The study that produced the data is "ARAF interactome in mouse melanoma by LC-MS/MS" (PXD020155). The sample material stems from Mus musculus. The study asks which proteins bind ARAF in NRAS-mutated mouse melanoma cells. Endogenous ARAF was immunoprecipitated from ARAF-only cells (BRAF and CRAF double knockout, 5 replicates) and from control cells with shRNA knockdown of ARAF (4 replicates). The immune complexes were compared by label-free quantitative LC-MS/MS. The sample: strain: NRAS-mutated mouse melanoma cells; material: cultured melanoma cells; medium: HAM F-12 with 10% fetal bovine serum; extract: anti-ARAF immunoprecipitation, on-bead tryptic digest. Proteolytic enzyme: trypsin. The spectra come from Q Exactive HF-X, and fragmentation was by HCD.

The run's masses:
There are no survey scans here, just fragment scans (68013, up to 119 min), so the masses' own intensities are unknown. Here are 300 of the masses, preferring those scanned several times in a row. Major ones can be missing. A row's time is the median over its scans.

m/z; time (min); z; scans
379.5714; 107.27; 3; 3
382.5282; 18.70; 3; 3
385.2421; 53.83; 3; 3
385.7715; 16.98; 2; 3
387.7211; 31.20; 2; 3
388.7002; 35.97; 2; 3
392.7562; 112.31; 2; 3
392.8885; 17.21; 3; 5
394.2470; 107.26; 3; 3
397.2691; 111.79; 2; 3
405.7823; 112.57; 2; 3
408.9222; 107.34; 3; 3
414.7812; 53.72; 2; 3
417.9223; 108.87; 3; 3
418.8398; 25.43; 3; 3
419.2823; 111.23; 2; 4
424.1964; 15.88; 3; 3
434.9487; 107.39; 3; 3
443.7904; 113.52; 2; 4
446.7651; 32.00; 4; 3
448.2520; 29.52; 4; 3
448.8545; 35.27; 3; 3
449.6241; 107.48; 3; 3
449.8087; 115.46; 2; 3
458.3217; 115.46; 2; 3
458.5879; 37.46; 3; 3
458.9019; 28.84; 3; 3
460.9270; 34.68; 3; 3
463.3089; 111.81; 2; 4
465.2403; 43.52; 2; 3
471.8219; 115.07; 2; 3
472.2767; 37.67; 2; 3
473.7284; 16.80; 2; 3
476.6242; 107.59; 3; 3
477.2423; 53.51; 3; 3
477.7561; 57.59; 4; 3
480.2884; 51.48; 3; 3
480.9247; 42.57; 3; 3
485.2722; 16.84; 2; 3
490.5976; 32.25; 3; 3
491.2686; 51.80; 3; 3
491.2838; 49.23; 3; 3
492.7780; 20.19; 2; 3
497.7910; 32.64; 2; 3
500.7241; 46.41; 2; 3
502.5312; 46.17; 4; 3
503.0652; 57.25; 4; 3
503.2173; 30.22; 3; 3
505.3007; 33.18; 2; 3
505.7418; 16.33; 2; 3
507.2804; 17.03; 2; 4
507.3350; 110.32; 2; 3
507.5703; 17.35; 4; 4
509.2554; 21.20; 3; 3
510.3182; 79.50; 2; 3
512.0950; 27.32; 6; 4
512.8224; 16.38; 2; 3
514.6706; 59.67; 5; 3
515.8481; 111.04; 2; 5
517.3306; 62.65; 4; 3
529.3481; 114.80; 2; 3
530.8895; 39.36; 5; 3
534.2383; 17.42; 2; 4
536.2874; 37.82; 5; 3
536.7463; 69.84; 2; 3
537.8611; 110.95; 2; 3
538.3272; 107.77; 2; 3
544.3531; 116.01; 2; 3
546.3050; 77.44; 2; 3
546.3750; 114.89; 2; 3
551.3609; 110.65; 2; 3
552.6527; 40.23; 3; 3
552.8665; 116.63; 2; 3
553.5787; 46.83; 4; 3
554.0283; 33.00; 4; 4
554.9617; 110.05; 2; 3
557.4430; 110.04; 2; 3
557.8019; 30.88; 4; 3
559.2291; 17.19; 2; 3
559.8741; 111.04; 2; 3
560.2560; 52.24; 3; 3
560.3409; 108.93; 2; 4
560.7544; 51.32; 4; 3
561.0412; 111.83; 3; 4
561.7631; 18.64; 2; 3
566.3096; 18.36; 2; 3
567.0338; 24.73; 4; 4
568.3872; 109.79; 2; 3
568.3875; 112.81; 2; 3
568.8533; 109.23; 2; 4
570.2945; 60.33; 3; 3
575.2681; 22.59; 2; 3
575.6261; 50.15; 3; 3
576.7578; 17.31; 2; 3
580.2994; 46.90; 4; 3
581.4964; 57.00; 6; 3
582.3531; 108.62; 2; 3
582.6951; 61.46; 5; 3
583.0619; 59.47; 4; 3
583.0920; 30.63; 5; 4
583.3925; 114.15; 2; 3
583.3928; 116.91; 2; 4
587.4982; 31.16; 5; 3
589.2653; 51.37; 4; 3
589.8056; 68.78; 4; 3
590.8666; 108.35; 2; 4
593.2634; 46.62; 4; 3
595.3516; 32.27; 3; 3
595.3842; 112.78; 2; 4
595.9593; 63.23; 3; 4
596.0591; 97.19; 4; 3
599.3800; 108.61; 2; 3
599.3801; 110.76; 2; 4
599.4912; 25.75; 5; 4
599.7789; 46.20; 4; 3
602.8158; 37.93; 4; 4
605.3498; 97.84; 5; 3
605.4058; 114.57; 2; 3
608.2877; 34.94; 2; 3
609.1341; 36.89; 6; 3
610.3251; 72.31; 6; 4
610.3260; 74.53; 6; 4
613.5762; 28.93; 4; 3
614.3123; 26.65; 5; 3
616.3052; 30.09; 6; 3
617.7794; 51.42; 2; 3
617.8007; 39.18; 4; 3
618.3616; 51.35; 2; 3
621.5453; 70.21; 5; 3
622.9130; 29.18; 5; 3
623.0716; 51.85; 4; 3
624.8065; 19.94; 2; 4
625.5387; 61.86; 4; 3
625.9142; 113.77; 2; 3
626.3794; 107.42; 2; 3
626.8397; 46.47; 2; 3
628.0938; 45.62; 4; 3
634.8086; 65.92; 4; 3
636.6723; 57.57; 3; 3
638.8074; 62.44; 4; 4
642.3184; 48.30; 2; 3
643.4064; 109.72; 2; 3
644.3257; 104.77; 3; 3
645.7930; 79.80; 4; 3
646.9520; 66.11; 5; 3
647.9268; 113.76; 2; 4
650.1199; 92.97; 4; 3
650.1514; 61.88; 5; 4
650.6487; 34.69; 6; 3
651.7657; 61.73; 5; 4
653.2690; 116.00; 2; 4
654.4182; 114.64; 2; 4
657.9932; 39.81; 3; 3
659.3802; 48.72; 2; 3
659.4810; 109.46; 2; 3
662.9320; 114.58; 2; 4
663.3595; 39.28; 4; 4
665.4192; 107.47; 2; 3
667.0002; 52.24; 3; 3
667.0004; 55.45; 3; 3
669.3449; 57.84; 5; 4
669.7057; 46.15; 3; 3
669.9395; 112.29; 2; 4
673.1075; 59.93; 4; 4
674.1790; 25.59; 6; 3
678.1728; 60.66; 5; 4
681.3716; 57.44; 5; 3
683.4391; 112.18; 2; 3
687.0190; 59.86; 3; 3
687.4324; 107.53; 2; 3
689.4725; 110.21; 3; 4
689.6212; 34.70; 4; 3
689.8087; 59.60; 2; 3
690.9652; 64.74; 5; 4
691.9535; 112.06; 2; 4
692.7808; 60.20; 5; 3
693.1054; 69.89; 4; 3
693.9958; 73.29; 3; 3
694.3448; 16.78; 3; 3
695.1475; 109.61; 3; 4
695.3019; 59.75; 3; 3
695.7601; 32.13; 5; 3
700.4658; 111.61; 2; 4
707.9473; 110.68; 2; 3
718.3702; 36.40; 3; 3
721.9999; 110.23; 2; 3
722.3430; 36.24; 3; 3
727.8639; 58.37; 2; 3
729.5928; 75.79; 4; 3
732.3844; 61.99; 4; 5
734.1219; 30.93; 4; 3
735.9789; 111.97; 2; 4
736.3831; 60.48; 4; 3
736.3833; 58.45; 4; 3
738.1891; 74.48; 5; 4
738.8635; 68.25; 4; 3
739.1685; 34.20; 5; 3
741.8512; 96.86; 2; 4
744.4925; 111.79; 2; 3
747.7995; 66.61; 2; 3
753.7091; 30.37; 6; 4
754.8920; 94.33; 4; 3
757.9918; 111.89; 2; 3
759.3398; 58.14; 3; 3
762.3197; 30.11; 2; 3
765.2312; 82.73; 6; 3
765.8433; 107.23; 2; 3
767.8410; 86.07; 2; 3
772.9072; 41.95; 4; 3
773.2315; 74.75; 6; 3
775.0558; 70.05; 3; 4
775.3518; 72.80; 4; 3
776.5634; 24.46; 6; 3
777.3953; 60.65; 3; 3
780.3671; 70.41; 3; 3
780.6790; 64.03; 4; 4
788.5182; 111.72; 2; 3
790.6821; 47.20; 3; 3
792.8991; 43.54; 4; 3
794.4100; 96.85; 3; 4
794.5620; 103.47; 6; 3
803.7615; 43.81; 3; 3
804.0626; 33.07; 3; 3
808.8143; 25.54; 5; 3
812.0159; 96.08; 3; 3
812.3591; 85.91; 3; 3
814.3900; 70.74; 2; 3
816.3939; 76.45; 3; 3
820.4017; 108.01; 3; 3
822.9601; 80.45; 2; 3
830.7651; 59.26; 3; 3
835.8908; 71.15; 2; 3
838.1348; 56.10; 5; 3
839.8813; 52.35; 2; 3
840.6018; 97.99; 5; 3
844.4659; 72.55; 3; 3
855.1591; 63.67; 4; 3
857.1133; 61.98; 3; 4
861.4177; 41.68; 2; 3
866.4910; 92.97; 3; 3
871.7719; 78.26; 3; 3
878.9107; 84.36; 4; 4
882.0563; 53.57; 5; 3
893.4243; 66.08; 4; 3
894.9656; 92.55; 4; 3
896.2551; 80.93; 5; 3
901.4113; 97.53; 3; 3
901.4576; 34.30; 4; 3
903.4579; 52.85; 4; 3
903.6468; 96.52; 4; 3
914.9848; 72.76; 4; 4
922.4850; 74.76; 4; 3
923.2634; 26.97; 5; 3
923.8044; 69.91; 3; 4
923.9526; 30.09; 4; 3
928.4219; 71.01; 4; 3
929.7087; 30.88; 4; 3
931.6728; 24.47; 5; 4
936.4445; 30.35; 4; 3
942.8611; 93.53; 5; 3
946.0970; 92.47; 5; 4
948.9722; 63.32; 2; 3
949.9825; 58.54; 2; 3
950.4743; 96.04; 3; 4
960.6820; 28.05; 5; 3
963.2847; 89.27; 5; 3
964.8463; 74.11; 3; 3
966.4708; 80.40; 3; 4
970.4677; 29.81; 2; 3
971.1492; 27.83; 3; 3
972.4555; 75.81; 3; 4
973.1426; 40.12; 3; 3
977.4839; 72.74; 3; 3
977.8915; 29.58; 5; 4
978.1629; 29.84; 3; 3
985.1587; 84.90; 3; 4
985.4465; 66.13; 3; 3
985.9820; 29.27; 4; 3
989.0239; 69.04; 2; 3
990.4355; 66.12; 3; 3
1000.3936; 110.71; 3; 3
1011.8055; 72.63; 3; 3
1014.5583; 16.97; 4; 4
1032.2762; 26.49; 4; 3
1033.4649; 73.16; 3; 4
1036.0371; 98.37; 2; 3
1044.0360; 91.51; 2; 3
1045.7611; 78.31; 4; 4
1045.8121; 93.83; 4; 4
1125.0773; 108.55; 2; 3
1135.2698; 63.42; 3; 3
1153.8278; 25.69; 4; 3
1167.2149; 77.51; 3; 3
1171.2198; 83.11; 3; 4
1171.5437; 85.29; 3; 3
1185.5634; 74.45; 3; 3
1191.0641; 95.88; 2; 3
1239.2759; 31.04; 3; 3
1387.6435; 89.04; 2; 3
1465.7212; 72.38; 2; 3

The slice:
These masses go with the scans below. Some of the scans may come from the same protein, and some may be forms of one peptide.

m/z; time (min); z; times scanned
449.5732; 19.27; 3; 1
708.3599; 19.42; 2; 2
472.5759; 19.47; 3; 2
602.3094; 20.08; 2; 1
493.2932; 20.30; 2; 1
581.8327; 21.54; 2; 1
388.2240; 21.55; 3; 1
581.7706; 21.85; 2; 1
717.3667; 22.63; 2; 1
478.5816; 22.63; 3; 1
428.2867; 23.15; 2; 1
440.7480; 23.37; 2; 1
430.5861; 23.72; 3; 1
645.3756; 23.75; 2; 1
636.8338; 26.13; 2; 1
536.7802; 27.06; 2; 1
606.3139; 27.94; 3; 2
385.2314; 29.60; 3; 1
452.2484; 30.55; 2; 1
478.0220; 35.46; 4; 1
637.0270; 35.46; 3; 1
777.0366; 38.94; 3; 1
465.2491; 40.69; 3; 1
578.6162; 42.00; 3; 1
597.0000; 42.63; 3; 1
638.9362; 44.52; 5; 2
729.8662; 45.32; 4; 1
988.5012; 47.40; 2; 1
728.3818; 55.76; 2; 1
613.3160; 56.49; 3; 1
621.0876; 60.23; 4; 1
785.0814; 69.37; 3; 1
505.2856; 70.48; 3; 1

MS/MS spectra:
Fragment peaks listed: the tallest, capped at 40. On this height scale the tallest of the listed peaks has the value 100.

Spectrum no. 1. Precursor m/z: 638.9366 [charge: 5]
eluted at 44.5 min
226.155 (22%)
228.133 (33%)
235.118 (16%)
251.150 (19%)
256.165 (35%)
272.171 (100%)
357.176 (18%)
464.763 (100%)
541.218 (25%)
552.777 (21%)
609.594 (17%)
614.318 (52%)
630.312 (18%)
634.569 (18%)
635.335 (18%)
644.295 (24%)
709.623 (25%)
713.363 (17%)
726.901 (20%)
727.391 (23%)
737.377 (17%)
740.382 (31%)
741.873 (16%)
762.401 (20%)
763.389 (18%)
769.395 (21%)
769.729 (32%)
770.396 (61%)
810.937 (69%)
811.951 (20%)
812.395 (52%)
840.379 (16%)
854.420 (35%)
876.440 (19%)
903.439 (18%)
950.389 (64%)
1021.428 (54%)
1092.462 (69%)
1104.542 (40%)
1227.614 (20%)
Top hit: INEWLTKSPDGNKSPAPKPSDLRPGDVSGK (90%)
Source protein: Caldesmon 1 (Cald1, E9QA16)
Fragment ions: 228.133 b2; 357.176 b3; 464.763 y9^2; 614.318 y12^2; 635.335 parent-H2O^5; 740.382 y22^3; 769.395 y23^3; 769.729 y23^3 isotope; 810.937 y16^2

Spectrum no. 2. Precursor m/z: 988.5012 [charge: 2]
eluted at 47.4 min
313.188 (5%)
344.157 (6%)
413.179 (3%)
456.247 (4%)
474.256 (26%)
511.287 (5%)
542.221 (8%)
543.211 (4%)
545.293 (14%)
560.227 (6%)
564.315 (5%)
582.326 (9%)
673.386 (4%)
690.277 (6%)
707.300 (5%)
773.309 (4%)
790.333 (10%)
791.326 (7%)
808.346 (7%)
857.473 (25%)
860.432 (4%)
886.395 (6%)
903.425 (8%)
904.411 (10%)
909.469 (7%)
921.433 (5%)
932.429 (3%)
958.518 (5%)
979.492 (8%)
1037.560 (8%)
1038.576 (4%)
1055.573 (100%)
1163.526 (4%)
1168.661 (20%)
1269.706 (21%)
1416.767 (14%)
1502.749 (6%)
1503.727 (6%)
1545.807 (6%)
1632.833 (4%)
Top hit: AANSSEFTLPTPSKAPTEK (99%)
Source protein: Ubinuclein-1 (Ubn1, Q4G0F8)
Fragment ions: 313.188 internal PSK; 344.157 b4; 413.179 b5-H2O; 456.247 y4-H2O; 474.256 y4; 511.287 internal PTPSK; 542.221 b6-H2O; 543.211 b6-NH3; 545.293 y5; 560.227 b6; 582.326 internal PTPSKA; 673.386 y6; 690.277 b7-NH3; 707.300 b7; 790.333 b8-H2O; 791.326 b8-NH3; 808.346 b8; 857.473 y8; 903.425 b9-H2O; 904.411 b9-NH3; 921.433 b9; 958.518 y9; 979.492 parent-H2O^2; 1037.560 y10-H2O; 1055.573 y10; 1168.661 y11; 1269.706 y12; 1416.767 y13; 1502.749 b15; 1545.807 y14; 1632.833 y15

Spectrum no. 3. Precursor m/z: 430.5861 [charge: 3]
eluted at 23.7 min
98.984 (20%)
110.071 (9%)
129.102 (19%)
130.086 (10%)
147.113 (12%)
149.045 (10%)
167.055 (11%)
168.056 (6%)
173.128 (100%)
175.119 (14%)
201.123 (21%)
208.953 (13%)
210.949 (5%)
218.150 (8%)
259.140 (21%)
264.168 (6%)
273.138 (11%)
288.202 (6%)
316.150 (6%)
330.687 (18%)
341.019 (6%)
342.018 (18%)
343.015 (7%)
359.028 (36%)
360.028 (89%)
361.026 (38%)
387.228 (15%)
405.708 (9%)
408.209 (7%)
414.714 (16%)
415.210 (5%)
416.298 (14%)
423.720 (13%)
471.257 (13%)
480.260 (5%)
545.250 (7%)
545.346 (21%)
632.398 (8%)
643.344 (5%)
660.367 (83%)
Top hit: RGHGHLTSLLAK (99%)
Source protein: Ubinuclein-1 (Ubn1, Q4G0F8)
Fragment ions: 110.071 immonium H; 129.102 y1-H2O; 130.086 y1-NH3; 147.113 y1; 201.123 y2-NH3; 218.150 y2; 273.138 b5^2; 408.209 b4; 414.714 b8-H2O^2; 415.210 b8-NH3^2; 423.720 b8^2; 471.257 b9-H2O^2; 480.260 b9^2; 632.398 y6

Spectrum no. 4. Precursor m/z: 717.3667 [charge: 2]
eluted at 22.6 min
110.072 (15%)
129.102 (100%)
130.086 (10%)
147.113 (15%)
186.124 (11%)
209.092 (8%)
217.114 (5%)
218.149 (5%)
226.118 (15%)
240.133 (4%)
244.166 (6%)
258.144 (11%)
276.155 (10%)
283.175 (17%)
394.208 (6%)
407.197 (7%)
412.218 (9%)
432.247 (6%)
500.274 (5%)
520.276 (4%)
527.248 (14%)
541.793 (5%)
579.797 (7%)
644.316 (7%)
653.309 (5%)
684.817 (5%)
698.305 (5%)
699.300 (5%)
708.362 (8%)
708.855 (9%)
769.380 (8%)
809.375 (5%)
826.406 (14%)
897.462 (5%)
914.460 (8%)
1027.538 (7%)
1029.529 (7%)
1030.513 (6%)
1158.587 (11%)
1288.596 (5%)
Top hit: IEREKEELMEK (90%)
Source protein: Moesin (Msn, P26041)
Fragment ions: 129.102 y1-H2O; 130.086 y1-NH3; 147.113 y1; 258.144 y2-H2O; 276.155 y2; 407.197 y3; 500.274 internal KEEL; 520.276 y4; 579.797 b9^2; 644.316 b10^2; 708.362 parent-H2O^2; 708.855 parent-NH3^2; 914.460 b7; 1027.538 b8; 1158.587 b9

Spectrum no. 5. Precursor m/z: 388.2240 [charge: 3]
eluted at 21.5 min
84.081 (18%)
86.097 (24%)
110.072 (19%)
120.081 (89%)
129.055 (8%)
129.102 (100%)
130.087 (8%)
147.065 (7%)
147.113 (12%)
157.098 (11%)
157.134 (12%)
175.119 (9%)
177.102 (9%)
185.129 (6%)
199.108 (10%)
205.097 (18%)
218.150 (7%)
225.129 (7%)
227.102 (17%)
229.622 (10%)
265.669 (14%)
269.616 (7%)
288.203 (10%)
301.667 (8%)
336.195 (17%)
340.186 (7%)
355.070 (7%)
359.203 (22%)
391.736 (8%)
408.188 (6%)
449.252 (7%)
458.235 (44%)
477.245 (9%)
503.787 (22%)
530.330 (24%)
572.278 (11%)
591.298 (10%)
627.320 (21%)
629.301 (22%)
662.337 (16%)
Top hit: GVPELHPSKAK (90%)
Source protein: Ubinuclein-1 (Ubn1, Q4G0F8)
Fragment ions: 84.081 immonium K-NH3; 86.097 immonium L/I; 110.072 immonium H; 129.102 a2; 130.087 y1-NH3; 147.113 y1; 157.098 b2; 218.150 y2; 265.669 y5^2; 336.195 y9^3; 340.186 internal PEL; 477.245 internal PELH; 503.787 y9^2; 530.330 y5

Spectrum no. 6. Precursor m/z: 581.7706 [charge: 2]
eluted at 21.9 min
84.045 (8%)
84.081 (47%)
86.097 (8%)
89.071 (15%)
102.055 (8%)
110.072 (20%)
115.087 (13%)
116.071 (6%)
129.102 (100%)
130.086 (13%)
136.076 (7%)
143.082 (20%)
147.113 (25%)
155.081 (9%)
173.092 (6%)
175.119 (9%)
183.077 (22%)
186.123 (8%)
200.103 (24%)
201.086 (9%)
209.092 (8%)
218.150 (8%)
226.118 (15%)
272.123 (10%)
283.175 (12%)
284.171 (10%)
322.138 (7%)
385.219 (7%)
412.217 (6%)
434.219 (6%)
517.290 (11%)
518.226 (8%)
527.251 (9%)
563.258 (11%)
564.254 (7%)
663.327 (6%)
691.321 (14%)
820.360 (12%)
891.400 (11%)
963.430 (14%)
Top hit: AQNGEFMTHK (99%)
Source protein: Caldesmon 1 (Cald1, E9QA16)
Fragment ions: 84.045 immonium E-H2O; 84.081 immonium K-NH3; 102.055 immonium E; 110.072 immonium H; 129.102 y1-H2O; 130.086 y1-NH3; 147.113 y1; 183.077 b2-NH3; 200.103 b2; 284.171 y2; 385.219 y3; 663.327 y5; 963.430 y8

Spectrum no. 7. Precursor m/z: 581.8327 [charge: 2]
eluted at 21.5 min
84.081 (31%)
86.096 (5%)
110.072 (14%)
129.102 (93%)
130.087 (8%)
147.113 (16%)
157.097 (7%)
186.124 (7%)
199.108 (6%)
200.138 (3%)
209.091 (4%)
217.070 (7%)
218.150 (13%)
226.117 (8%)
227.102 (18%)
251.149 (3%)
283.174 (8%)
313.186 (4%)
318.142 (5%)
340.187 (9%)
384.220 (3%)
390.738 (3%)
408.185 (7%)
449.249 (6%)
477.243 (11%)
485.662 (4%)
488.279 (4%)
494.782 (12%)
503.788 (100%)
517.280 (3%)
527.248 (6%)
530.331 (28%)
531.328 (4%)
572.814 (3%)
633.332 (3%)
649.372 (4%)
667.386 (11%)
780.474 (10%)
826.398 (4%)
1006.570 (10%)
The same neutral mass as scan 5, in a different charge state and at about the same time. Shared peaks include scan 5's b2, y1, y2, y5 and y9^2.
Top hit: GVPELHPSKAK (99%)
Source protein: Ubinuclein-1 (Ubn1, Q4G0F8)
Fragment ions: 84.081 immonium K-NH3; 86.096 immonium L/I; 110.072 immonium H; 129.102 a2; 130.087 y1-NH3; 147.113 y1; 157.097 b2; 199.108 internal PE-CO; 200.138 y2-H2O; 209.091 internal PE-H2O; 218.150 y2; 227.102 internal PE; 251.149 internal LH; 313.186 internal PSK; 340.187 internal PEL; 390.738 y7^2; 477.243 internal PELH; 494.782 y9-H2O^2; 503.788 y9^2; 530.331 y5; 633.332 b6; 649.372 y6-H2O; 667.386 y6; 780.474 y7; 1006.570 y9

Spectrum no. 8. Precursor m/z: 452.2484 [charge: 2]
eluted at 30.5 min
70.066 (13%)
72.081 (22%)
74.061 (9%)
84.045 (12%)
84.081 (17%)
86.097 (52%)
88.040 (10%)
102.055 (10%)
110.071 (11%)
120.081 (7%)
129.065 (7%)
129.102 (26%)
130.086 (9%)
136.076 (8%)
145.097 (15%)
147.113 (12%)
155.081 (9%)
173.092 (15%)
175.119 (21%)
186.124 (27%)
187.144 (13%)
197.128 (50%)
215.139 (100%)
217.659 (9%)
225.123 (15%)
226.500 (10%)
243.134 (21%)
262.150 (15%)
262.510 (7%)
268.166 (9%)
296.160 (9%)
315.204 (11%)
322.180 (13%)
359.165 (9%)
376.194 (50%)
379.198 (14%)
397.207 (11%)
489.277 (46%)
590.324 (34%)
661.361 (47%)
Top hit: ELATLNSR (99%)
Source protein: Ubinuclein-1 (Ubn1, Q4G0F8)
Fragment ions: 74.061 immonium T; 84.045 immonium E-H2O; 86.097 immonium L/I; 102.055 a1; 145.097 internal AT-CO; 155.081 internal AT-H2O; 173.092 internal AT; 175.119 y1; 215.139 a2; 225.123 b2-H2O; 243.134 b2; 262.150 y2; 296.160 b3-H2O; 322.180 y6-H2O^2; 359.165 y3-NH3; 376.194 y3; 397.207 b4-H2O; 489.277 y4; 590.324 y5; 661.361 y6

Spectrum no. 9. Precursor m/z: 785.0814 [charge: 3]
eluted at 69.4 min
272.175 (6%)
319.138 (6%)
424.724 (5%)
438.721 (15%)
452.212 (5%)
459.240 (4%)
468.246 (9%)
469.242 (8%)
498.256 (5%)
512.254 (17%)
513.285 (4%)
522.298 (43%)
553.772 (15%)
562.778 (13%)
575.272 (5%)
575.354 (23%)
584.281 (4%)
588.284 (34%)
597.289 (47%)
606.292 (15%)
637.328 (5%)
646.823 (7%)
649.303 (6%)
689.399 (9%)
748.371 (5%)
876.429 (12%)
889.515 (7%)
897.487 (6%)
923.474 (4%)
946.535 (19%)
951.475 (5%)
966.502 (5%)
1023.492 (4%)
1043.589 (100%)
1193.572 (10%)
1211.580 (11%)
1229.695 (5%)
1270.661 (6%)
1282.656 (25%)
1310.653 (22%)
Top hit: (ac)-SEPHRVQFTSVPGSLNPAFLK (99%)
Source protein: Ubinuclein-1 (Ubn1, Q4G0F8)
Fragment ions: 438.721 b7^2; 469.242 internal PGSLN; 512.254 b8^2; 522.298 y10^2; 553.772 b9-H2O^2; 562.778 b9^2; 575.354 y5; 597.289 b10-H2O^2; 606.292 b10^2; 646.823 b11-H2O^2; 649.303 b5; 689.399 y6; 748.371 b6; 876.429 b7; 889.515 y8; 946.535 y9; 1023.492 b8; 1043.589 y10; 1193.572 b10-H2O; 1211.580 b10; 1229.695 y12; 1282.656 a11; 1310.653 b11

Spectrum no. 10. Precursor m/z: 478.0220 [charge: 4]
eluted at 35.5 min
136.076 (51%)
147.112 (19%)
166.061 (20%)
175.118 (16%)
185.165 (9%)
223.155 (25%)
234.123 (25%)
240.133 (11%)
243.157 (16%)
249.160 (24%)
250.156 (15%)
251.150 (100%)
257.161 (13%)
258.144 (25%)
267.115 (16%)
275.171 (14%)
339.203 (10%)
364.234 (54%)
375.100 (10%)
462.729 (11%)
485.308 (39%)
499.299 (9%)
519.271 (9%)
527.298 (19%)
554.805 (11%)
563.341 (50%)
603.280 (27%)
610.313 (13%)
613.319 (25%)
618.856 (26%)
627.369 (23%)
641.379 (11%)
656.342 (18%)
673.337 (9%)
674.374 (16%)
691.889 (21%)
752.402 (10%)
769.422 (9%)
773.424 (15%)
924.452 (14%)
Top hit: LHLYEQGGRLKEPLQK (99%)
Source protein: Ubinuclein-1 (Ubn1, Q4G0F8)
Fragment ions: 136.076 immonium Y; 147.112 y1; 223.155 a2; 243.157 y4^2; 251.150 b2; 257.161 y2-H2O; 258.144 y2-NH3; 275.171 y2; 339.203 internal PLQ; 364.234 b3; 485.308 y4; 499.299 a4; 527.298 b4; 563.341 y10^2; 618.856 y11-NH3^2; 627.369 y11^2; 656.342 b5; 691.889 y12^2; 752.402 b13-H2O^2; 773.424 y13^2

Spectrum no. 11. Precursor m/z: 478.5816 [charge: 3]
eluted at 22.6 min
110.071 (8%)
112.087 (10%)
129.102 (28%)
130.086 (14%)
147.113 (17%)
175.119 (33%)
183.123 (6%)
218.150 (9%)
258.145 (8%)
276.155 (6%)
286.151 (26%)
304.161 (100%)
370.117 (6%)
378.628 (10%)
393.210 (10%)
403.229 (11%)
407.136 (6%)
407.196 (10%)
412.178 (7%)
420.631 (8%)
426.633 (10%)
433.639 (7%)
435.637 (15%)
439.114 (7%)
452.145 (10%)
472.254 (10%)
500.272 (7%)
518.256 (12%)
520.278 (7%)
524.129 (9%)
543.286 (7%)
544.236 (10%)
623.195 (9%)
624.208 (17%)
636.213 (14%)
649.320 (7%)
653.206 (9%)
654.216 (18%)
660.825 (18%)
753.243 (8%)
Same neutral mass as scan 4, in a different charge state and at about the same time. Shared peaks include scan 4's y1, y2, y3 and y4.
Top hit: IEREKEELMEK (99%)
Source protein: Moesin (Msn, P26041)
Fragment ions: 112.087 immonium R-NH3; 129.102 y1-H2O; 130.086 y1-NH3; 147.113 y1; 258.145 y2-H2O; 276.155 y2; 393.210 b6^2; 407.196 y3; 500.272 internal KEEL; 518.256 y8^2; 520.278 y4; 543.286 internal EREK; 649.320 y5; 660.825 y10^2

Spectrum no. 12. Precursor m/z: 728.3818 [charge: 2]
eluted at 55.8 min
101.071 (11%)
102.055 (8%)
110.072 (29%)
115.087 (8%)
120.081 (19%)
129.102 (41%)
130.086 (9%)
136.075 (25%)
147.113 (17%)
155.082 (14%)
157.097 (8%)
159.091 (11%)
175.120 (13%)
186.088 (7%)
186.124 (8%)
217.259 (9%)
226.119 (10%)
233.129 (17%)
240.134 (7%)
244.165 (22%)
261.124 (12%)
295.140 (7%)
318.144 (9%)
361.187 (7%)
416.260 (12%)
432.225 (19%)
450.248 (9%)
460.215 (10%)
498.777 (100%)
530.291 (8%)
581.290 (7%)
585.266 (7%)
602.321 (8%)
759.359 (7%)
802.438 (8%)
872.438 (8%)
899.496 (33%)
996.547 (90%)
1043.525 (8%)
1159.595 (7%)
Top hit: AAGPYPPTVADLQR (99%)
Source protein: Mediator of RNA polymerase II transcription subunit 13-like (Med13l, Q6JPI3)
Fragment ions: 101.071 immonium Q; 115.087 a2; 136.075 immonium Y; 155.082 internal GP; 175.120 y1; 226.119 internal AGP; 233.129 internal PY-CO; 261.124 internal PY; 318.144 internal GPY; 416.260 y3; 432.225 a5; 450.248 y8^2; 460.215 b5; 498.777 y9^2; 581.290 internal PPTVAD; 602.321 y5; 802.438 y7; 899.496 y8; 996.547 y9; 1159.595 y10

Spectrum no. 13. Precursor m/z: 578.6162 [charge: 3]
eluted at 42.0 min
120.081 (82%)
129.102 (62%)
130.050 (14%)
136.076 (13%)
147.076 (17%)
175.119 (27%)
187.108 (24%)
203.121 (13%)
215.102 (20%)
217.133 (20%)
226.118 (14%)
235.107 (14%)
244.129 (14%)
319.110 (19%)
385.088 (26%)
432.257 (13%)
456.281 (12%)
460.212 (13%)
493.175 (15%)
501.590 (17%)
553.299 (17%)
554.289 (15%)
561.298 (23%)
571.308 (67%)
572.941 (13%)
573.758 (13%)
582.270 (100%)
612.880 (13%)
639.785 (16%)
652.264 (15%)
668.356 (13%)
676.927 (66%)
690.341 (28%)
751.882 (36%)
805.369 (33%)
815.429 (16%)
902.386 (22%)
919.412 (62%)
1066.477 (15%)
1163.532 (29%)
Top hit: KDVLDPFNDEEKER (99%)
Source protein: Ubinuclein-1 (Ubn1, Q4G0F8)
Fragment ions: 120.081 immonium F; 175.119 y1; 187.108 internal DV-CO; 215.102 internal DV; 226.118 b2-H2O; 244.129 b2; 432.257 y3; 456.281 b4; 460.212 y7^2; 553.299 b5-H2O; 561.298 y4; 571.308 b5; 572.941 parent-NH3^3; 573.758 y9-NH3^2; 582.270 y9^2; 639.785 y10^2; 668.356 b6; 690.341 y5; 805.369 y6; 815.429 b7; 902.386 y7-NH3; 919.412 y7; 1066.477 y8; 1163.532 y9

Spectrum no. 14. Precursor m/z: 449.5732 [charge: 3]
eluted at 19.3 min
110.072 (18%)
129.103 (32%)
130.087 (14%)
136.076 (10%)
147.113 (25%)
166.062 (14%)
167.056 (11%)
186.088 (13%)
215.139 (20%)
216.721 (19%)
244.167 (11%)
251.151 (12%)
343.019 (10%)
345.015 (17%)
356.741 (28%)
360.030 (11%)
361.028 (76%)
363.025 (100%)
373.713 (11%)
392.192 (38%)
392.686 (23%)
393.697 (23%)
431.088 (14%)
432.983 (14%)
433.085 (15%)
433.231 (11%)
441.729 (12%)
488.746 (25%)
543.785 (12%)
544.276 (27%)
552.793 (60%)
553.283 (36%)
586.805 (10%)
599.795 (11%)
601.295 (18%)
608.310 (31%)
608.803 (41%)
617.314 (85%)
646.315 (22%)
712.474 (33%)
Top hit: LESRDLERNSK (90%)
Source protein: Ubinuclein-1 (Ubn1, Q4G0F8)
Fragment ions: 129.103 y1-H2O; 130.087 y1-NH3; 147.113 y1; 215.139 a2; 373.713 y6^2; 543.785 y9-H2O^2; 544.276 y9-NH3^2; 552.793 y9^2; 601.295 b5; 608.310 y10-H2O^2; 608.803 y10-NH3^2; 617.314 y10^2

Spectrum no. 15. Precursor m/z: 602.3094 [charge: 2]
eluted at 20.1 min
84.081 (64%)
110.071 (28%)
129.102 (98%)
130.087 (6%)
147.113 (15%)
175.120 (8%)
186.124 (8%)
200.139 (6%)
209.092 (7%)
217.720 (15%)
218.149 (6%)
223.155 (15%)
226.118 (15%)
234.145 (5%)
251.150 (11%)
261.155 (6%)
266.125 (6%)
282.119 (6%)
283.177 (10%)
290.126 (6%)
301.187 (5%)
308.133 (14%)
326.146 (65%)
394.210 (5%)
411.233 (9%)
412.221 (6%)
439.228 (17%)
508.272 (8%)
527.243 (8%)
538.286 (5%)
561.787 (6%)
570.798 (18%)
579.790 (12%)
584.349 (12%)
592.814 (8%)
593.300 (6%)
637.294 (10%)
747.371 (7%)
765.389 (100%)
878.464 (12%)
Top hit: STHIPYRDSK (99%)
Source protein: Kinesin-like protein KIF3C (Kif3c, O35066) (or a close relative)
Fragment ions: 84.081 immonium K-NH3; 110.071 immonium H; 129.102 y1-H2O; 130.087 y1-NH3; 147.113 y1; 223.155 internal HI-CO; 234.145 y2; 251.150 internal HI; 308.133 b3-H2O; 326.146 b3; 411.233 a4; 439.228 b4; 508.272 y8^2; 593.300 parent-H2O^2; 747.371 y6-H2O; 765.389 y6; 878.464 y7

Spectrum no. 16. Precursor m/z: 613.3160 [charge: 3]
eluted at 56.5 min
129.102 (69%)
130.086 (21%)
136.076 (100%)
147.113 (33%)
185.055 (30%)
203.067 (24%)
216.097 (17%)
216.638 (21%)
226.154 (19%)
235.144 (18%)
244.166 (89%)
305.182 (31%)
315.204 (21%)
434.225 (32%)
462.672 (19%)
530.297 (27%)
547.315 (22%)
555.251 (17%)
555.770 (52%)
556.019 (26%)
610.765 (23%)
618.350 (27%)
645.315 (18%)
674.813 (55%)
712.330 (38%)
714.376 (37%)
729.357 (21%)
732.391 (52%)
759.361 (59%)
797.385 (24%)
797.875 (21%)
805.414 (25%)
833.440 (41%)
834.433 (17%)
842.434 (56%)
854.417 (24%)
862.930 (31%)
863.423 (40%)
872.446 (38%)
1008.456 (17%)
Top hit: IDSRLEQYTNAIEGTK (99%)
Source protein: Caldesmon 1 (Cald1, E9QA16)
Fragment ions: 129.102 y1-H2O; 130.086 y1-NH3; 136.076 immonium Y; 147.113 y1; 305.182 y3; 434.225 y4; 547.315 y5; 618.350 y6; 714.376 b6; 732.391 y7; 805.414 y14^2; 833.440 y8; 842.434 b7; 854.417 y15-NH3^2; 862.930 y15^2

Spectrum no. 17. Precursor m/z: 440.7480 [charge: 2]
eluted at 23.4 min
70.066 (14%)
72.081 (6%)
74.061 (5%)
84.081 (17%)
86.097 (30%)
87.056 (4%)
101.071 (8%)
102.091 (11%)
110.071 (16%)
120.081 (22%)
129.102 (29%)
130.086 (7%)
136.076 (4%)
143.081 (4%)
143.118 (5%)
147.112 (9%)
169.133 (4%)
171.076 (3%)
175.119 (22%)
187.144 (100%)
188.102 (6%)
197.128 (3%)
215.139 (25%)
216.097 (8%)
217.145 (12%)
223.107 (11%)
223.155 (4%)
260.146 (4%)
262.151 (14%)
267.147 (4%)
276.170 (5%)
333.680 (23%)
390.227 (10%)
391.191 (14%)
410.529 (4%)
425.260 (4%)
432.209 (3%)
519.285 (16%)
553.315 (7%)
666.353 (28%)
Top hit: TLFKESR (99%)
Source protein: Ubinuclein-1 (Ubn1, Q4G0F8)
Fragment ions: 74.061 a1; 84.081 immonium K-NH3; 86.097 immonium L/I; 120.081 immonium F; 175.119 y1; 187.144 a2; 197.128 b2-H2O; 215.139 b2; 260.146 y4^2; 262.151 y2; 276.170 internal FK; 333.680 y5^2; 390.227 y6^2; 391.191 y3; 519.285 y4; 666.353 y5

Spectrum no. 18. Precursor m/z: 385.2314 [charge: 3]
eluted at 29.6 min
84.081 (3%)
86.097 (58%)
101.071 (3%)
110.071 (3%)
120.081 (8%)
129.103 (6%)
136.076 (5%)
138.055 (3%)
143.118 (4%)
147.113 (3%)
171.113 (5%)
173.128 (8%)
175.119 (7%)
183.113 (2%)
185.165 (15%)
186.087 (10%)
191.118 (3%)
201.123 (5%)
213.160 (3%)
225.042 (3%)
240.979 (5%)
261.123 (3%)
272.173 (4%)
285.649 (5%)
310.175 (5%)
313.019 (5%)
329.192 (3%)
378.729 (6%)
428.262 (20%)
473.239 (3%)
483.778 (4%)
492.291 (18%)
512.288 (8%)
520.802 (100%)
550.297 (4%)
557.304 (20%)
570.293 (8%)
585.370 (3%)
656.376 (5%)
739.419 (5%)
Top hit: LGQVTLRNPR (95%)
Source protein: Kinesin-like protein KIF3C (Kif3c, O35066)
Fragment ions: 86.097 immonium L/I; 101.071 immonium Q; 143.118 a2; 171.113 b2; 173.128 internal VT-CO; 175.119 y1; 183.113 internal VT-H2O; 186.087 internal GQ; 201.123 internal VT; 272.173 y2; 378.729 y6^2; 428.262 y7^2; 483.778 y8-NH3^2; 492.291 y8^2; 512.288 y9-NH3^2; 520.802 y9^2; 739.419 y6-NH3

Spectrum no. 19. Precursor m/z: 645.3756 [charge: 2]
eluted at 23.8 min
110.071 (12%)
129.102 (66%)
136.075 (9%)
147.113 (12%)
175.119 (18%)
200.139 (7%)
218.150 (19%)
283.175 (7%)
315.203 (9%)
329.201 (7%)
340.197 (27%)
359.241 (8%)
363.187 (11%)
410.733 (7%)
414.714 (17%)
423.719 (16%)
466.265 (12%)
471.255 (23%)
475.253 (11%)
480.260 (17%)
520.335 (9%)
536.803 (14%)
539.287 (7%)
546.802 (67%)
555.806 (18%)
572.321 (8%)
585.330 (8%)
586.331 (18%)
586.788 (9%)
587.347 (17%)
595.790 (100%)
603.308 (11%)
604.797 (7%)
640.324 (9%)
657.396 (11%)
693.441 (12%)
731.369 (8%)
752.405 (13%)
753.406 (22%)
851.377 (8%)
Same neutral mass as scan 3, at another charge and at about the same time. Shared peaks include scan 3's b8^2, b9^2, y1 and y2.
Top hit: RGHGHLTSLLAK (90%)
Source protein: Ubinuclein-1 (Ubn1, Q4G0F8)
Fragment ions: 110.071 immonium H; 129.102 y1-H2O; 147.113 y1; 200.139 y2-H2O; 218.150 y2; 414.714 b8-H2O^2; 423.719 b8^2; 471.255 b9-H2O^2; 480.260 b9^2; 536.803 b10^2; 572.321 b11^2
Probable second peptide in the scan: LLRHHYEQQQEDLAR (3+, m/z 646.00): 175.119 y1; 359.241 y3; 520.335 b4; 603.308 y5; 657.396 b5; 731.369 y6

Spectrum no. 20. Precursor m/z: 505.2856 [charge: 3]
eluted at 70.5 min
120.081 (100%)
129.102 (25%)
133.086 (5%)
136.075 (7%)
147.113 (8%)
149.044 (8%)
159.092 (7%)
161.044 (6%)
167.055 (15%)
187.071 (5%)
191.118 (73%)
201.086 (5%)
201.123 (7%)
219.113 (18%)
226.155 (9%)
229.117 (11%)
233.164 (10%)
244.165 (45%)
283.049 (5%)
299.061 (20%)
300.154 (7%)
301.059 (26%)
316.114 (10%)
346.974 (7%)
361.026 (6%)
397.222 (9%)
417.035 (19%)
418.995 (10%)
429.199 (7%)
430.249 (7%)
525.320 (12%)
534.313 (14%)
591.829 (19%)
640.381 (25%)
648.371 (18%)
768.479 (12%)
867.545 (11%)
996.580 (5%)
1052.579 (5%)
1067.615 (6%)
Top hit: AFLDAEVKPLWPK (99%)
Source protein: Ubinuclein-1 (Ubn1, Q4G0F8)
Fragment ions: 120.081 immonium F; 129.102 y1-H2O; 147.113 y1; 159.092 immonium W; 187.071 internal DA; 191.118 a2; 201.086 internal AE; 201.123 internal LD-CO; 219.113 b2; 226.155 y2-H2O; 229.117 internal LD; 244.165 y2; 300.154 internal LDA; 316.114 internal DAE; 397.222 internal PLW; 429.199 internal LDAE; 430.249 y3; 525.320 y4-H2O; 534.313 y9^2; 591.829 y10^2; 640.381 y5; 648.371 y11^2; 768.479 y6; 867.545 y7; 996.580 y8; 1067.615 y9

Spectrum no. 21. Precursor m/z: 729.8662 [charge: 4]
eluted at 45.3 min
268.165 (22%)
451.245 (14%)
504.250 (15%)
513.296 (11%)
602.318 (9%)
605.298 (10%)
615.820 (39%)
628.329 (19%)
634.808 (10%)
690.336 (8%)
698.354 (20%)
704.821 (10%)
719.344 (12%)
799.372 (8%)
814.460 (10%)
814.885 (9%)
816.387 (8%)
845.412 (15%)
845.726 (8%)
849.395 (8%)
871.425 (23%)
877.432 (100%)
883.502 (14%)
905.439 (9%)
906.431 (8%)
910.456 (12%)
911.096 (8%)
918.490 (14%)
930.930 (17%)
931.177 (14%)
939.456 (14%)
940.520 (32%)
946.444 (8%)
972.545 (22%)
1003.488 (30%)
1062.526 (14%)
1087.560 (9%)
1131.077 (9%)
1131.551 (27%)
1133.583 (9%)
Top hit: VSVPSGQHGGPTTLLSEHQGGGLNTGANSR at M+1 (90%)
Source protein: Ubinuclein-1 (Ubn1, Q4G0F8)
Fragment ions: 268.165 b3-H2O; 504.250 y5; 605.298 y6; 634.808 y13^2; 690.336 y14-H2O^2; 719.344 y7; 799.372 y16^2; 871.425 y9-H2O; 877.432 y27^3; 906.431 b10; 910.456 y28^3; 939.456 y29^3; 1003.488 b11; 1062.526 y22^2; 1131.077 y23^2; 1131.551 y12

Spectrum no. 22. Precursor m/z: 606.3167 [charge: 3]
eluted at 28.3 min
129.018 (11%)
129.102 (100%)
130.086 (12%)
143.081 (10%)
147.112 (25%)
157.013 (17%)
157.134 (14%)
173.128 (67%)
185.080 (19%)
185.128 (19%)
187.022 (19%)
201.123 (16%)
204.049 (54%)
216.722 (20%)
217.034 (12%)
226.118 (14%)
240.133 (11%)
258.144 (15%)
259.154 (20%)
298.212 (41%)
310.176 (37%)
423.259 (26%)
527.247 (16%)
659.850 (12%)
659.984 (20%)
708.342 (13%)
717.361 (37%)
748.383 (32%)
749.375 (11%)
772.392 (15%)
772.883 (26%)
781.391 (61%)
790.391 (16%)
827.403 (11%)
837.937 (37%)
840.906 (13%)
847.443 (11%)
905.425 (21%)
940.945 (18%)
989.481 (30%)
Top hit: AAIQDDRSLVSEEKQK (90%)
Source protein: Kinesin-like protein KIF3C (Kif3c, O35066)
Fragment ions: 129.102 y1-H2O; 130.086 y1-NH3; 143.081 b2; 147.112 y1; 258.144 y2-NH3; 659.850 y11^2; 717.361 y12^2; 748.383 y6; 772.392 y13-H2O^2; 772.883 y13-NH3^2; 781.391 y13^2; 827.403 b15-NH3^2; 837.937 y14^2; 847.443 y7

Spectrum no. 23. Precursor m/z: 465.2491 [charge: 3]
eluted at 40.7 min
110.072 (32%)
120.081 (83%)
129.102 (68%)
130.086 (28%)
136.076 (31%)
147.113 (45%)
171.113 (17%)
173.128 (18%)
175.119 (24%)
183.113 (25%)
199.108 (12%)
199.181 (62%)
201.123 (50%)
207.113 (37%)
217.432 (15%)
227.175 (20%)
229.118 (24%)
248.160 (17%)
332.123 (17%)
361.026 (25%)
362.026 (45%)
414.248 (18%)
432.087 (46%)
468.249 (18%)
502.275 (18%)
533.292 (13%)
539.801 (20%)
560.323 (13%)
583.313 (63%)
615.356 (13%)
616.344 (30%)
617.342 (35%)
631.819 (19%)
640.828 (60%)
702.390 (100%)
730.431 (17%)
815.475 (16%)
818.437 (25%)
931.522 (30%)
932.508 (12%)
Top hit: LDSFLERPSTTK (99%)
Source protein: Kinesin-like protein KIF3C (Kif3c, O35066)
Fragment ions: 120.081 immonium F; 129.102 y1-H2O; 130.086 y1-NH3; 147.113 y1; 201.123 a2; 229.118 b2; 248.160 y2; 533.292 y5; 539.801 y9^2; 583.313 y10^2; 631.819 y11-H2O^2; 640.828 y11^2; 818.437 y7; 931.522 y8
Probable second peptide in the scan: LLSLQAQR (2+, m/z 464.78): 175.119 y1; 227.175 b2; 502.275 y4; 615.356 y5; 702.390 y6; 815.475 y7

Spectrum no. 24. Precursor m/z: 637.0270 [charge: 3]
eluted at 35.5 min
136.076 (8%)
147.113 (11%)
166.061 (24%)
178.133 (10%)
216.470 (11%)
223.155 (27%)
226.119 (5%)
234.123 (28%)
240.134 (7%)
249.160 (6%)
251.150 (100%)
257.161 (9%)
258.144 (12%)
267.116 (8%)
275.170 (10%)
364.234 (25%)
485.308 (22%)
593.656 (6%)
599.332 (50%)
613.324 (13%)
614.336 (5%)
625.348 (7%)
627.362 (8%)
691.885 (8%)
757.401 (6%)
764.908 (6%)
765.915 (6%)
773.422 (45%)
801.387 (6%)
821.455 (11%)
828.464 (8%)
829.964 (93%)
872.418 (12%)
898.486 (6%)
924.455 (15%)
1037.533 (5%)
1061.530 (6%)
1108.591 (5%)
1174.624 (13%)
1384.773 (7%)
The same neutral mass as scan 10, at another charge and at about the same time. The peaks in common include that scan's b2, b3, y1, y2, y4, y12^2 and y13^2.
Top hit: LHLYEQGGRLKEPLQK (99%)
Source protein: Ubinuclein-1 (Ubn1, Q4G0F8)
Fragment ions: 136.076 immonium Y; 147.113 y1; 223.155 a2; 251.150 b2; 257.161 y2-H2O; 258.144 y2-NH3; 275.170 y2; 364.234 b3; 485.308 y4; 599.332 y15^3; 691.885 y12^2; 764.908 y13-NH3^2; 773.422 y13^2; 821.455 y14-NH3^2; 829.964 y14^2; 898.486 y15^2

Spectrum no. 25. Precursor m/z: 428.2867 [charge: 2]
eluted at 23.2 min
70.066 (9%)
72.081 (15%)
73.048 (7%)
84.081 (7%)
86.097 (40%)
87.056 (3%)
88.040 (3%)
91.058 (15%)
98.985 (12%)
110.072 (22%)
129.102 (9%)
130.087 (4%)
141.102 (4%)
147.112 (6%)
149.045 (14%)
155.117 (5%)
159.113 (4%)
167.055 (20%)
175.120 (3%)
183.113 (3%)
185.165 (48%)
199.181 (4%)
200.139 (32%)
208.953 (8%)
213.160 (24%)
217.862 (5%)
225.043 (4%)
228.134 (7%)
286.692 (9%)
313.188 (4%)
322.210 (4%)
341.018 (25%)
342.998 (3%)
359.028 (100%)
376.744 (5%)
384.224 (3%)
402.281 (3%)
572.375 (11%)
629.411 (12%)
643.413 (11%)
Top hit: VIAPSKIK (90%)
Source protein: Ubinuclein-1 (Ubn1, Q4G0F8)
Fragment ions: 70.066 immonium P; 72.081 immonium V; 84.081 immonium K-NH3; 86.097 immonium L/I; 129.102 y1-H2O; 130.087 y1-NH3; 147.112 y1; 185.165 a2; 213.160 b2; 286.692 y5^2; 313.188 internal PSK; 322.210 y6^2; 384.224 internal APSK; 572.375 y5; 643.413 y6

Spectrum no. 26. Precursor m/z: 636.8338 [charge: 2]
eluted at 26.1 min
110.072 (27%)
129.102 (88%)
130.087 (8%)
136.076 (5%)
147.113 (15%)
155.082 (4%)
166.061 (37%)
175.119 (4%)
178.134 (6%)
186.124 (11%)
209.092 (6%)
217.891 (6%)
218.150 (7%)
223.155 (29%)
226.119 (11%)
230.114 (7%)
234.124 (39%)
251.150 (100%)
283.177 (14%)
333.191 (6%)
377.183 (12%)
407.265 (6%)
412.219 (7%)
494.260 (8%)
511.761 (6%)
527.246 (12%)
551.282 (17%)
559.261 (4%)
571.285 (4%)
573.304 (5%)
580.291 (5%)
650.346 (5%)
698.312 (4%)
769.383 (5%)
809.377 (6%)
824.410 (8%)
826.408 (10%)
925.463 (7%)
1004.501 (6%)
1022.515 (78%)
Top hit: LHPTSSVGPSYK (99%)
Source protein: Ubinuclein-1 (Ubn1, Q4G0F8)
Fragment ions: 110.072 immonium H; 129.102 y1-H2O; 130.087 y1-NH3; 136.076 immonium Y; 147.113 y1; 155.082 internal GP; 223.155 a2; 251.150 b2; 494.260 y4; 511.761 y10^2; 551.282 y5; 571.285 y11-H2O^2; 580.291 y11^2; 650.346 y6; 824.410 y8; 925.463 y9; 1004.501 y10-H2O; 1022.515 y10

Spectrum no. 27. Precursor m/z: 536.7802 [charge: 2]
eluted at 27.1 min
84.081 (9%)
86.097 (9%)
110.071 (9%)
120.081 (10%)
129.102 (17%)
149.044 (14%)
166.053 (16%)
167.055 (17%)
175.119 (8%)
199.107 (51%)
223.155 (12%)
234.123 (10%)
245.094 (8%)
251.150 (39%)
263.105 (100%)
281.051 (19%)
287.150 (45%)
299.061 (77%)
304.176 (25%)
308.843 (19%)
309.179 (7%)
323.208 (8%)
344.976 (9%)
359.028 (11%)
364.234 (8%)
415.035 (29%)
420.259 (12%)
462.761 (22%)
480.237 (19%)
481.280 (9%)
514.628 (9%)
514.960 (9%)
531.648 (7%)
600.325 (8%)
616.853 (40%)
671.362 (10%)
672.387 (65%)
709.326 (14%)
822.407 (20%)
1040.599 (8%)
Against scan 24, this peptide measures about 836.51 Da lighter. The peaks in common include that scan's b2 and b3. Shifted by that mass, divided by the ion's charge: that scan's y15^2 to 480.237 (y8^2 here).
Top hit: LHLYEQGGR (80%); alternatively something else (20%)
Source protein: Ubinuclein-1 (Ubn1, Q4G0F8), if the peptide is right
Fragment ions: 86.097 immonium L/I; 110.071 immonium H; 175.119 y1; 223.155 a2; 251.150 b2; 364.234 b3; 480.237 y8^2; 709.326 y6; 822.407 y7

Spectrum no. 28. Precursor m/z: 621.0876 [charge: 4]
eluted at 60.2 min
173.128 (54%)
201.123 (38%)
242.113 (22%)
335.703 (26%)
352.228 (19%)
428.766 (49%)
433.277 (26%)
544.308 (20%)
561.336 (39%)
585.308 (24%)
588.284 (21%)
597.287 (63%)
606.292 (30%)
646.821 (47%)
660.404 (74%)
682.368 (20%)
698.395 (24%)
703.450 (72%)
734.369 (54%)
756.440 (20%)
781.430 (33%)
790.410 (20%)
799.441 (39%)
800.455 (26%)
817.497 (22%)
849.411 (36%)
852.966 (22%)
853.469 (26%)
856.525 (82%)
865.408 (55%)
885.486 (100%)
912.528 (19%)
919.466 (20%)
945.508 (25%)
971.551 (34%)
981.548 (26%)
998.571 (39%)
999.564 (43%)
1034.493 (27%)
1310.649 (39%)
Compared with scan 9, this peptide measures about 128.10 Da heavier. Shared peaks include that scan's b10^2 and b11. Shifted by that mass: that scan's y5 to 703.450 (y6 here), y6 to 817.497 (y7 here).
Top hit: (ac)-SEPHRVQFTSVPGSLNPAFLKK (60%); alternatively something else (40%)
Source protein: Ubinuclein-1 (Ubn1, Q4G0F8), if the peptide is right
Fragment ions: 242.113 internal PGS; 352.228 y6^2; 597.287 b10-H2O^2; 606.292 b10^2; 646.821 b11-H2O^2; 703.450 y6; 817.497 y7; 1310.649 b11
Probable second peptide in the scan: VTNRNITLSLVANPSHLEAVDPVVQGKTK (5+, m/z 620.95): 201.123 b2; 433.277 y4; 561.336 y5; 585.308 b5; 660.404 y6; 698.395 b6; 799.441 b7; 856.525 y8; 912.528 b8; 971.551 y9; 999.564 b9

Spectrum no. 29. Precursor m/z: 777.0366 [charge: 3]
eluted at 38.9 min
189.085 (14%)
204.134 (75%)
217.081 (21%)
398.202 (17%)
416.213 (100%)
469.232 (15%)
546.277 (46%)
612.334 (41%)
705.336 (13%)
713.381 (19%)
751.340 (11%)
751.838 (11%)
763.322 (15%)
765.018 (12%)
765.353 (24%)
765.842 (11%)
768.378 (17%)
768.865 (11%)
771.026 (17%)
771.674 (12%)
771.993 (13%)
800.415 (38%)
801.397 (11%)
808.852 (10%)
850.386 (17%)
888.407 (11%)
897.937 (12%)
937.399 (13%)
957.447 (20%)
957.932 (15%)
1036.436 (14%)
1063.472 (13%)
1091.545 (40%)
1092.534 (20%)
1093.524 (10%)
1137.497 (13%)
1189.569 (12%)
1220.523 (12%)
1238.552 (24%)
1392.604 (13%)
Top hit: SEDGFGTKDVTTPGHSTPVPDGK (90%)
Source protein: Mediator of RNA polymerase II transcription subunit 13-like (Med13l, Q6JPI3)
Fragment ions: 189.085 a2; 204.134 y2; 217.081 b2; 398.202 y4-H2O; 416.213 y4; 546.277 y11^2; 612.334 y6; 713.381 y7; 765.353 b15^2; 771.026 parent-H2O^3; 800.415 y8; 808.852 b16^2; 850.386 b17-H2O^2; 957.447 b19^2; 1063.472 b21^2; 1091.545 y11; 1137.497 b11; 1238.552 b12

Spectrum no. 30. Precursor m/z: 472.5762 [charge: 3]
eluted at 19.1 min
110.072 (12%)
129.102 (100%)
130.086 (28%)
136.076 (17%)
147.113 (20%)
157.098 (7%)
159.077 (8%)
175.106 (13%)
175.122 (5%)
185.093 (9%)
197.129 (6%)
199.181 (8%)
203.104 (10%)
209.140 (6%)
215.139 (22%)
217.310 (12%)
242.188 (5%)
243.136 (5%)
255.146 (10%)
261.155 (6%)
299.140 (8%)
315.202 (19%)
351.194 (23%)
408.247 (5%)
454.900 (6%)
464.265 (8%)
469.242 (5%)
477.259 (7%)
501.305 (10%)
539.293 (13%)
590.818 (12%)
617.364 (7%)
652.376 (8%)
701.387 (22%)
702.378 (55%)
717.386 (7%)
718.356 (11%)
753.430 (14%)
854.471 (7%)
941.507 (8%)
Top hit: TTASNSTTISHPAK (99%)
Source protein: Ubinuclein-1 (Ubn1, Q4G0F8)
Fragment ions: 110.072 immonium H; 129.102 y1-H2O; 130.086 y1-NH3; 147.113 y1; 175.106 a2; 185.093 b2-H2O; 203.104 b2; 315.202 y3; 539.293 y5; 652.376 y6; 753.430 y7; 854.471 y8; 941.507 y9

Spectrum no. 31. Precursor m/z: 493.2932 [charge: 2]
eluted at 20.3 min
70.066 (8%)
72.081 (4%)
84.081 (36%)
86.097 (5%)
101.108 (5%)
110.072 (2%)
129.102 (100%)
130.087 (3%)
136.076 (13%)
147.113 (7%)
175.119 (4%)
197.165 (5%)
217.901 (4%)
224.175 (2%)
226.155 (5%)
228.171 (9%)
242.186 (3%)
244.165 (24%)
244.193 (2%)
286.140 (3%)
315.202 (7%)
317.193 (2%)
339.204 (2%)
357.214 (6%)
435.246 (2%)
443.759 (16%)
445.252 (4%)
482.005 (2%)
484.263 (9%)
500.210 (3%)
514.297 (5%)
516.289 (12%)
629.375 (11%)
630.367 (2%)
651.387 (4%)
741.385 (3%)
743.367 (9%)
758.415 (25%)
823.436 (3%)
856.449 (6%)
Top hit: VKELAQAAR (99%)
Source protein: Ubinuclein-1 (Ubn1, Q4G0F8)
Fragment ions: 72.081 immonium V; 84.081 immonium K-NH3; 86.097 immonium L/I; 101.108 immonium K; 175.119 y1; 228.171 b2; 317.193 y3; 339.204 b3-H2O; 357.214 b3; 435.246 y8-NH3^2; 443.759 y8^2; 445.252 y4; 516.289 y5; 629.375 y6; 651.387 b6-H2O; 741.385 y7-NH3; 758.415 y7
Probable second peptide in the scan: KLNDAQAPK (2+, m/z 492.78): 147.113 y1; 242.186 b2; 244.165 y2; 315.202 y3; 514.297 y5; 743.367 y7; 856.449 y8

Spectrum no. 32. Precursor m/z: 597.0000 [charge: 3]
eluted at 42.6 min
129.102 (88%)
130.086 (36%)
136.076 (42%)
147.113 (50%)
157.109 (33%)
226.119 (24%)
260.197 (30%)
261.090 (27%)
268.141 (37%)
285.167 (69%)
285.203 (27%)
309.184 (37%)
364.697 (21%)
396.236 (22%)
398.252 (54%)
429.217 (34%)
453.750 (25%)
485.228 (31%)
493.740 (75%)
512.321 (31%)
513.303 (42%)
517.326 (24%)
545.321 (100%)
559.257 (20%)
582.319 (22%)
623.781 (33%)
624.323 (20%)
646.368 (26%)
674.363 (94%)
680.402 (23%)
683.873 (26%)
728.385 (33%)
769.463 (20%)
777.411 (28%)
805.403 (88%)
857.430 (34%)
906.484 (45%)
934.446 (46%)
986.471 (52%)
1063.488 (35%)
Top hit: RLELKENPETGVYIK (99%)
Source protein: Kinesin-like protein KIF3C (Kif3c, O35066)
Fragment ions: 129.102 y1-H2O; 130.086 y1-NH3; 136.076 immonium Y; 147.113 y1; 260.197 y2; 453.750 y8^2; 512.321 b4; 680.402 y6; 683.873 b12^2; 769.463 b6; 906.484 y8

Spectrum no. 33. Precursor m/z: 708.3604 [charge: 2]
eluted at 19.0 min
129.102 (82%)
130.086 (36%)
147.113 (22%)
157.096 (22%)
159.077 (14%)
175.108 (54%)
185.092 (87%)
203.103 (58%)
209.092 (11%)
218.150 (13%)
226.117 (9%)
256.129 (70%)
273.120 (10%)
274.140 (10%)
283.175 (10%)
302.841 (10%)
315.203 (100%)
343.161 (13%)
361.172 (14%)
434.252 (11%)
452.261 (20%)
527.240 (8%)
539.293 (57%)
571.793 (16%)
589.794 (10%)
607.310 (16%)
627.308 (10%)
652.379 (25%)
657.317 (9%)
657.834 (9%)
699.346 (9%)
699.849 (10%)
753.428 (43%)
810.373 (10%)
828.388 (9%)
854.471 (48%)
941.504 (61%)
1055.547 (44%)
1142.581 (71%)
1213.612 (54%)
Same neutral mass as scan 30, in a different charge state and at about the same time. Recurring here: scan 30's b2, y1, y3, y5, y6, y7, y8 and y9.
Top hit: TTASNSTTISHPAK (99%)
Source protein: Ubinuclein-1 (Ubn1, Q4G0F8)
Fragment ions: 129.102 y1-H2O; 130.086 y1-NH3; 147.113 y1; 159.077 internal AS; 175.108 a2; 185.092 b2-H2O; 203.103 b2; 218.150 y2; 256.129 b3-H2O; 273.120 internal ASN; 274.140 b3; 315.203 y3; 343.161 b4-H2O; 361.172 b4; 434.252 y4-H2O; 452.261 y4; 539.293 y5; 571.793 y11^2; 607.310 y12^2; 652.379 y6; 657.834 y13^2; 699.849 parent-NH3^2; 753.428 y7; 854.471 y8; 941.504 y9; 1055.547 y10; 1142.581 y11; 1213.612 y12

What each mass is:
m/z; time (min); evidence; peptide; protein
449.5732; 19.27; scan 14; LESRDLERNSK; Ubn1
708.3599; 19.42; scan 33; TTASNSTTISHPAK; Ubn1
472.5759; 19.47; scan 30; TTASNSTTISHPAK; Ubn1
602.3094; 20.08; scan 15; STHIPYRDSK; Kif3c (or a close relative)
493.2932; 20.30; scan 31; VKELAQAAR; Ubn1
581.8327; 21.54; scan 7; GVPELHPSKAK; Ubn1
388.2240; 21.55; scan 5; GVPELHPSKAK; Ubn1
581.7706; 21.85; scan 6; AQNGEFMTHK; Cald1
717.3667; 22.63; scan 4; IEREKEELMEK; Msn
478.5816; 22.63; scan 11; IEREKEELMEK; Msn
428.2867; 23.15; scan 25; VIAPSKIK; Ubn1
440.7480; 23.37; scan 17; TLFKESR; Ubn1
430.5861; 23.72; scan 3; RGHGHLTSLLAK; Ubn1
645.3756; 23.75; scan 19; RGHGHLTSLLAK; Ubn1
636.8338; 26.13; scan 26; LHPTSSVGPSYK; Ubn1
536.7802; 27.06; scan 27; LHLYEQGGR (uncertain); Ubn1, if the peptide is right
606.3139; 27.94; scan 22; AAIQDDRSLVSEEKQK; Kif3c
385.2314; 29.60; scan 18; LGQVTLRNPR; Kif3c
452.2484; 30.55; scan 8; ELATLNSR; Ubn1
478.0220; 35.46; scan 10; LHLYEQGGRLKEPLQK; Ubn1
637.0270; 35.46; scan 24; LHLYEQGGRLKEPLQK; Ubn1
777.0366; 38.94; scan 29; SEDGFGTKDVTTPGHSTPVPDGK; Med13l
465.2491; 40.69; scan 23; LDSFLERPSTTK; Kif3c
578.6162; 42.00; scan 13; KDVLDPFNDEEKER; Ubn1
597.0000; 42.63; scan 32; RLELKENPETGVYIK; Kif3c
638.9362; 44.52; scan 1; INEWLTKSPDGNKSPAPKPSDLRPGDVSGK; Cald1
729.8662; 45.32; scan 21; VSVPSGQHGGPTTLLSEHQGGGLNTGANSR at M+1; Ubn1
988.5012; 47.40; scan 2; AANSSEFTLPTPSKAPTEK; Ubn1
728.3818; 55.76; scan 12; AAGPYPPTVADLQR; Med13l
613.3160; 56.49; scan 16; IDSRLEQYTNAIEGTK; Cald1
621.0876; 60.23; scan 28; (ac)-SEPHRVQFTSVPGSLNPAFLKK (uncertain); Ubn1, if the peptide is right
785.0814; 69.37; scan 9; (ac)-SEPHRVQFTSVPGSLNPAFLK; Ubn1
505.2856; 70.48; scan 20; AFLDAEVKPLWPK; Ubn1

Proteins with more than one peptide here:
- Scans 1, 6 and 16: 3 peptides of Caldesmon 1 (Cald1, E9QA16). These scans cover residues 236-245, 418-433 and 489-518 of its 536 residues.
- Scans 2, 3, 5, 7, 8, 9, 10, 13, 14, 17, 19, 20, 21, 24, 25, 26, 30, 31 and 33: 15 peptides of Ubinuclein-1 (Ubn1, Q4G0F8). These scans cover residues 2-22, 85-98, 365-373, 432-447, 531-541, 551-563, 570-588, 591-598, 610-639, 679-705, 772-782 and 875-900 of its 1135 residues. Scans 27 and 28 may belong here too.
- Scans 12 and 29: 2 peptides of Mediator of RNA polymerase II transcription subunit 13-like (Med13l, Q6JPI3). These scans cover residues 742-764 and 845-858 of its 2207 residues.
- Scans 15, 18, 22, 23 and 32: 5 peptides of Kinesin-like protein KIF3C (Kif3c, O35066). These scans cover residues 39-48, 164-178, 314-323, 475-490 and 747-758 of its 796 residues. 1 of the peptides could also come from a close relative.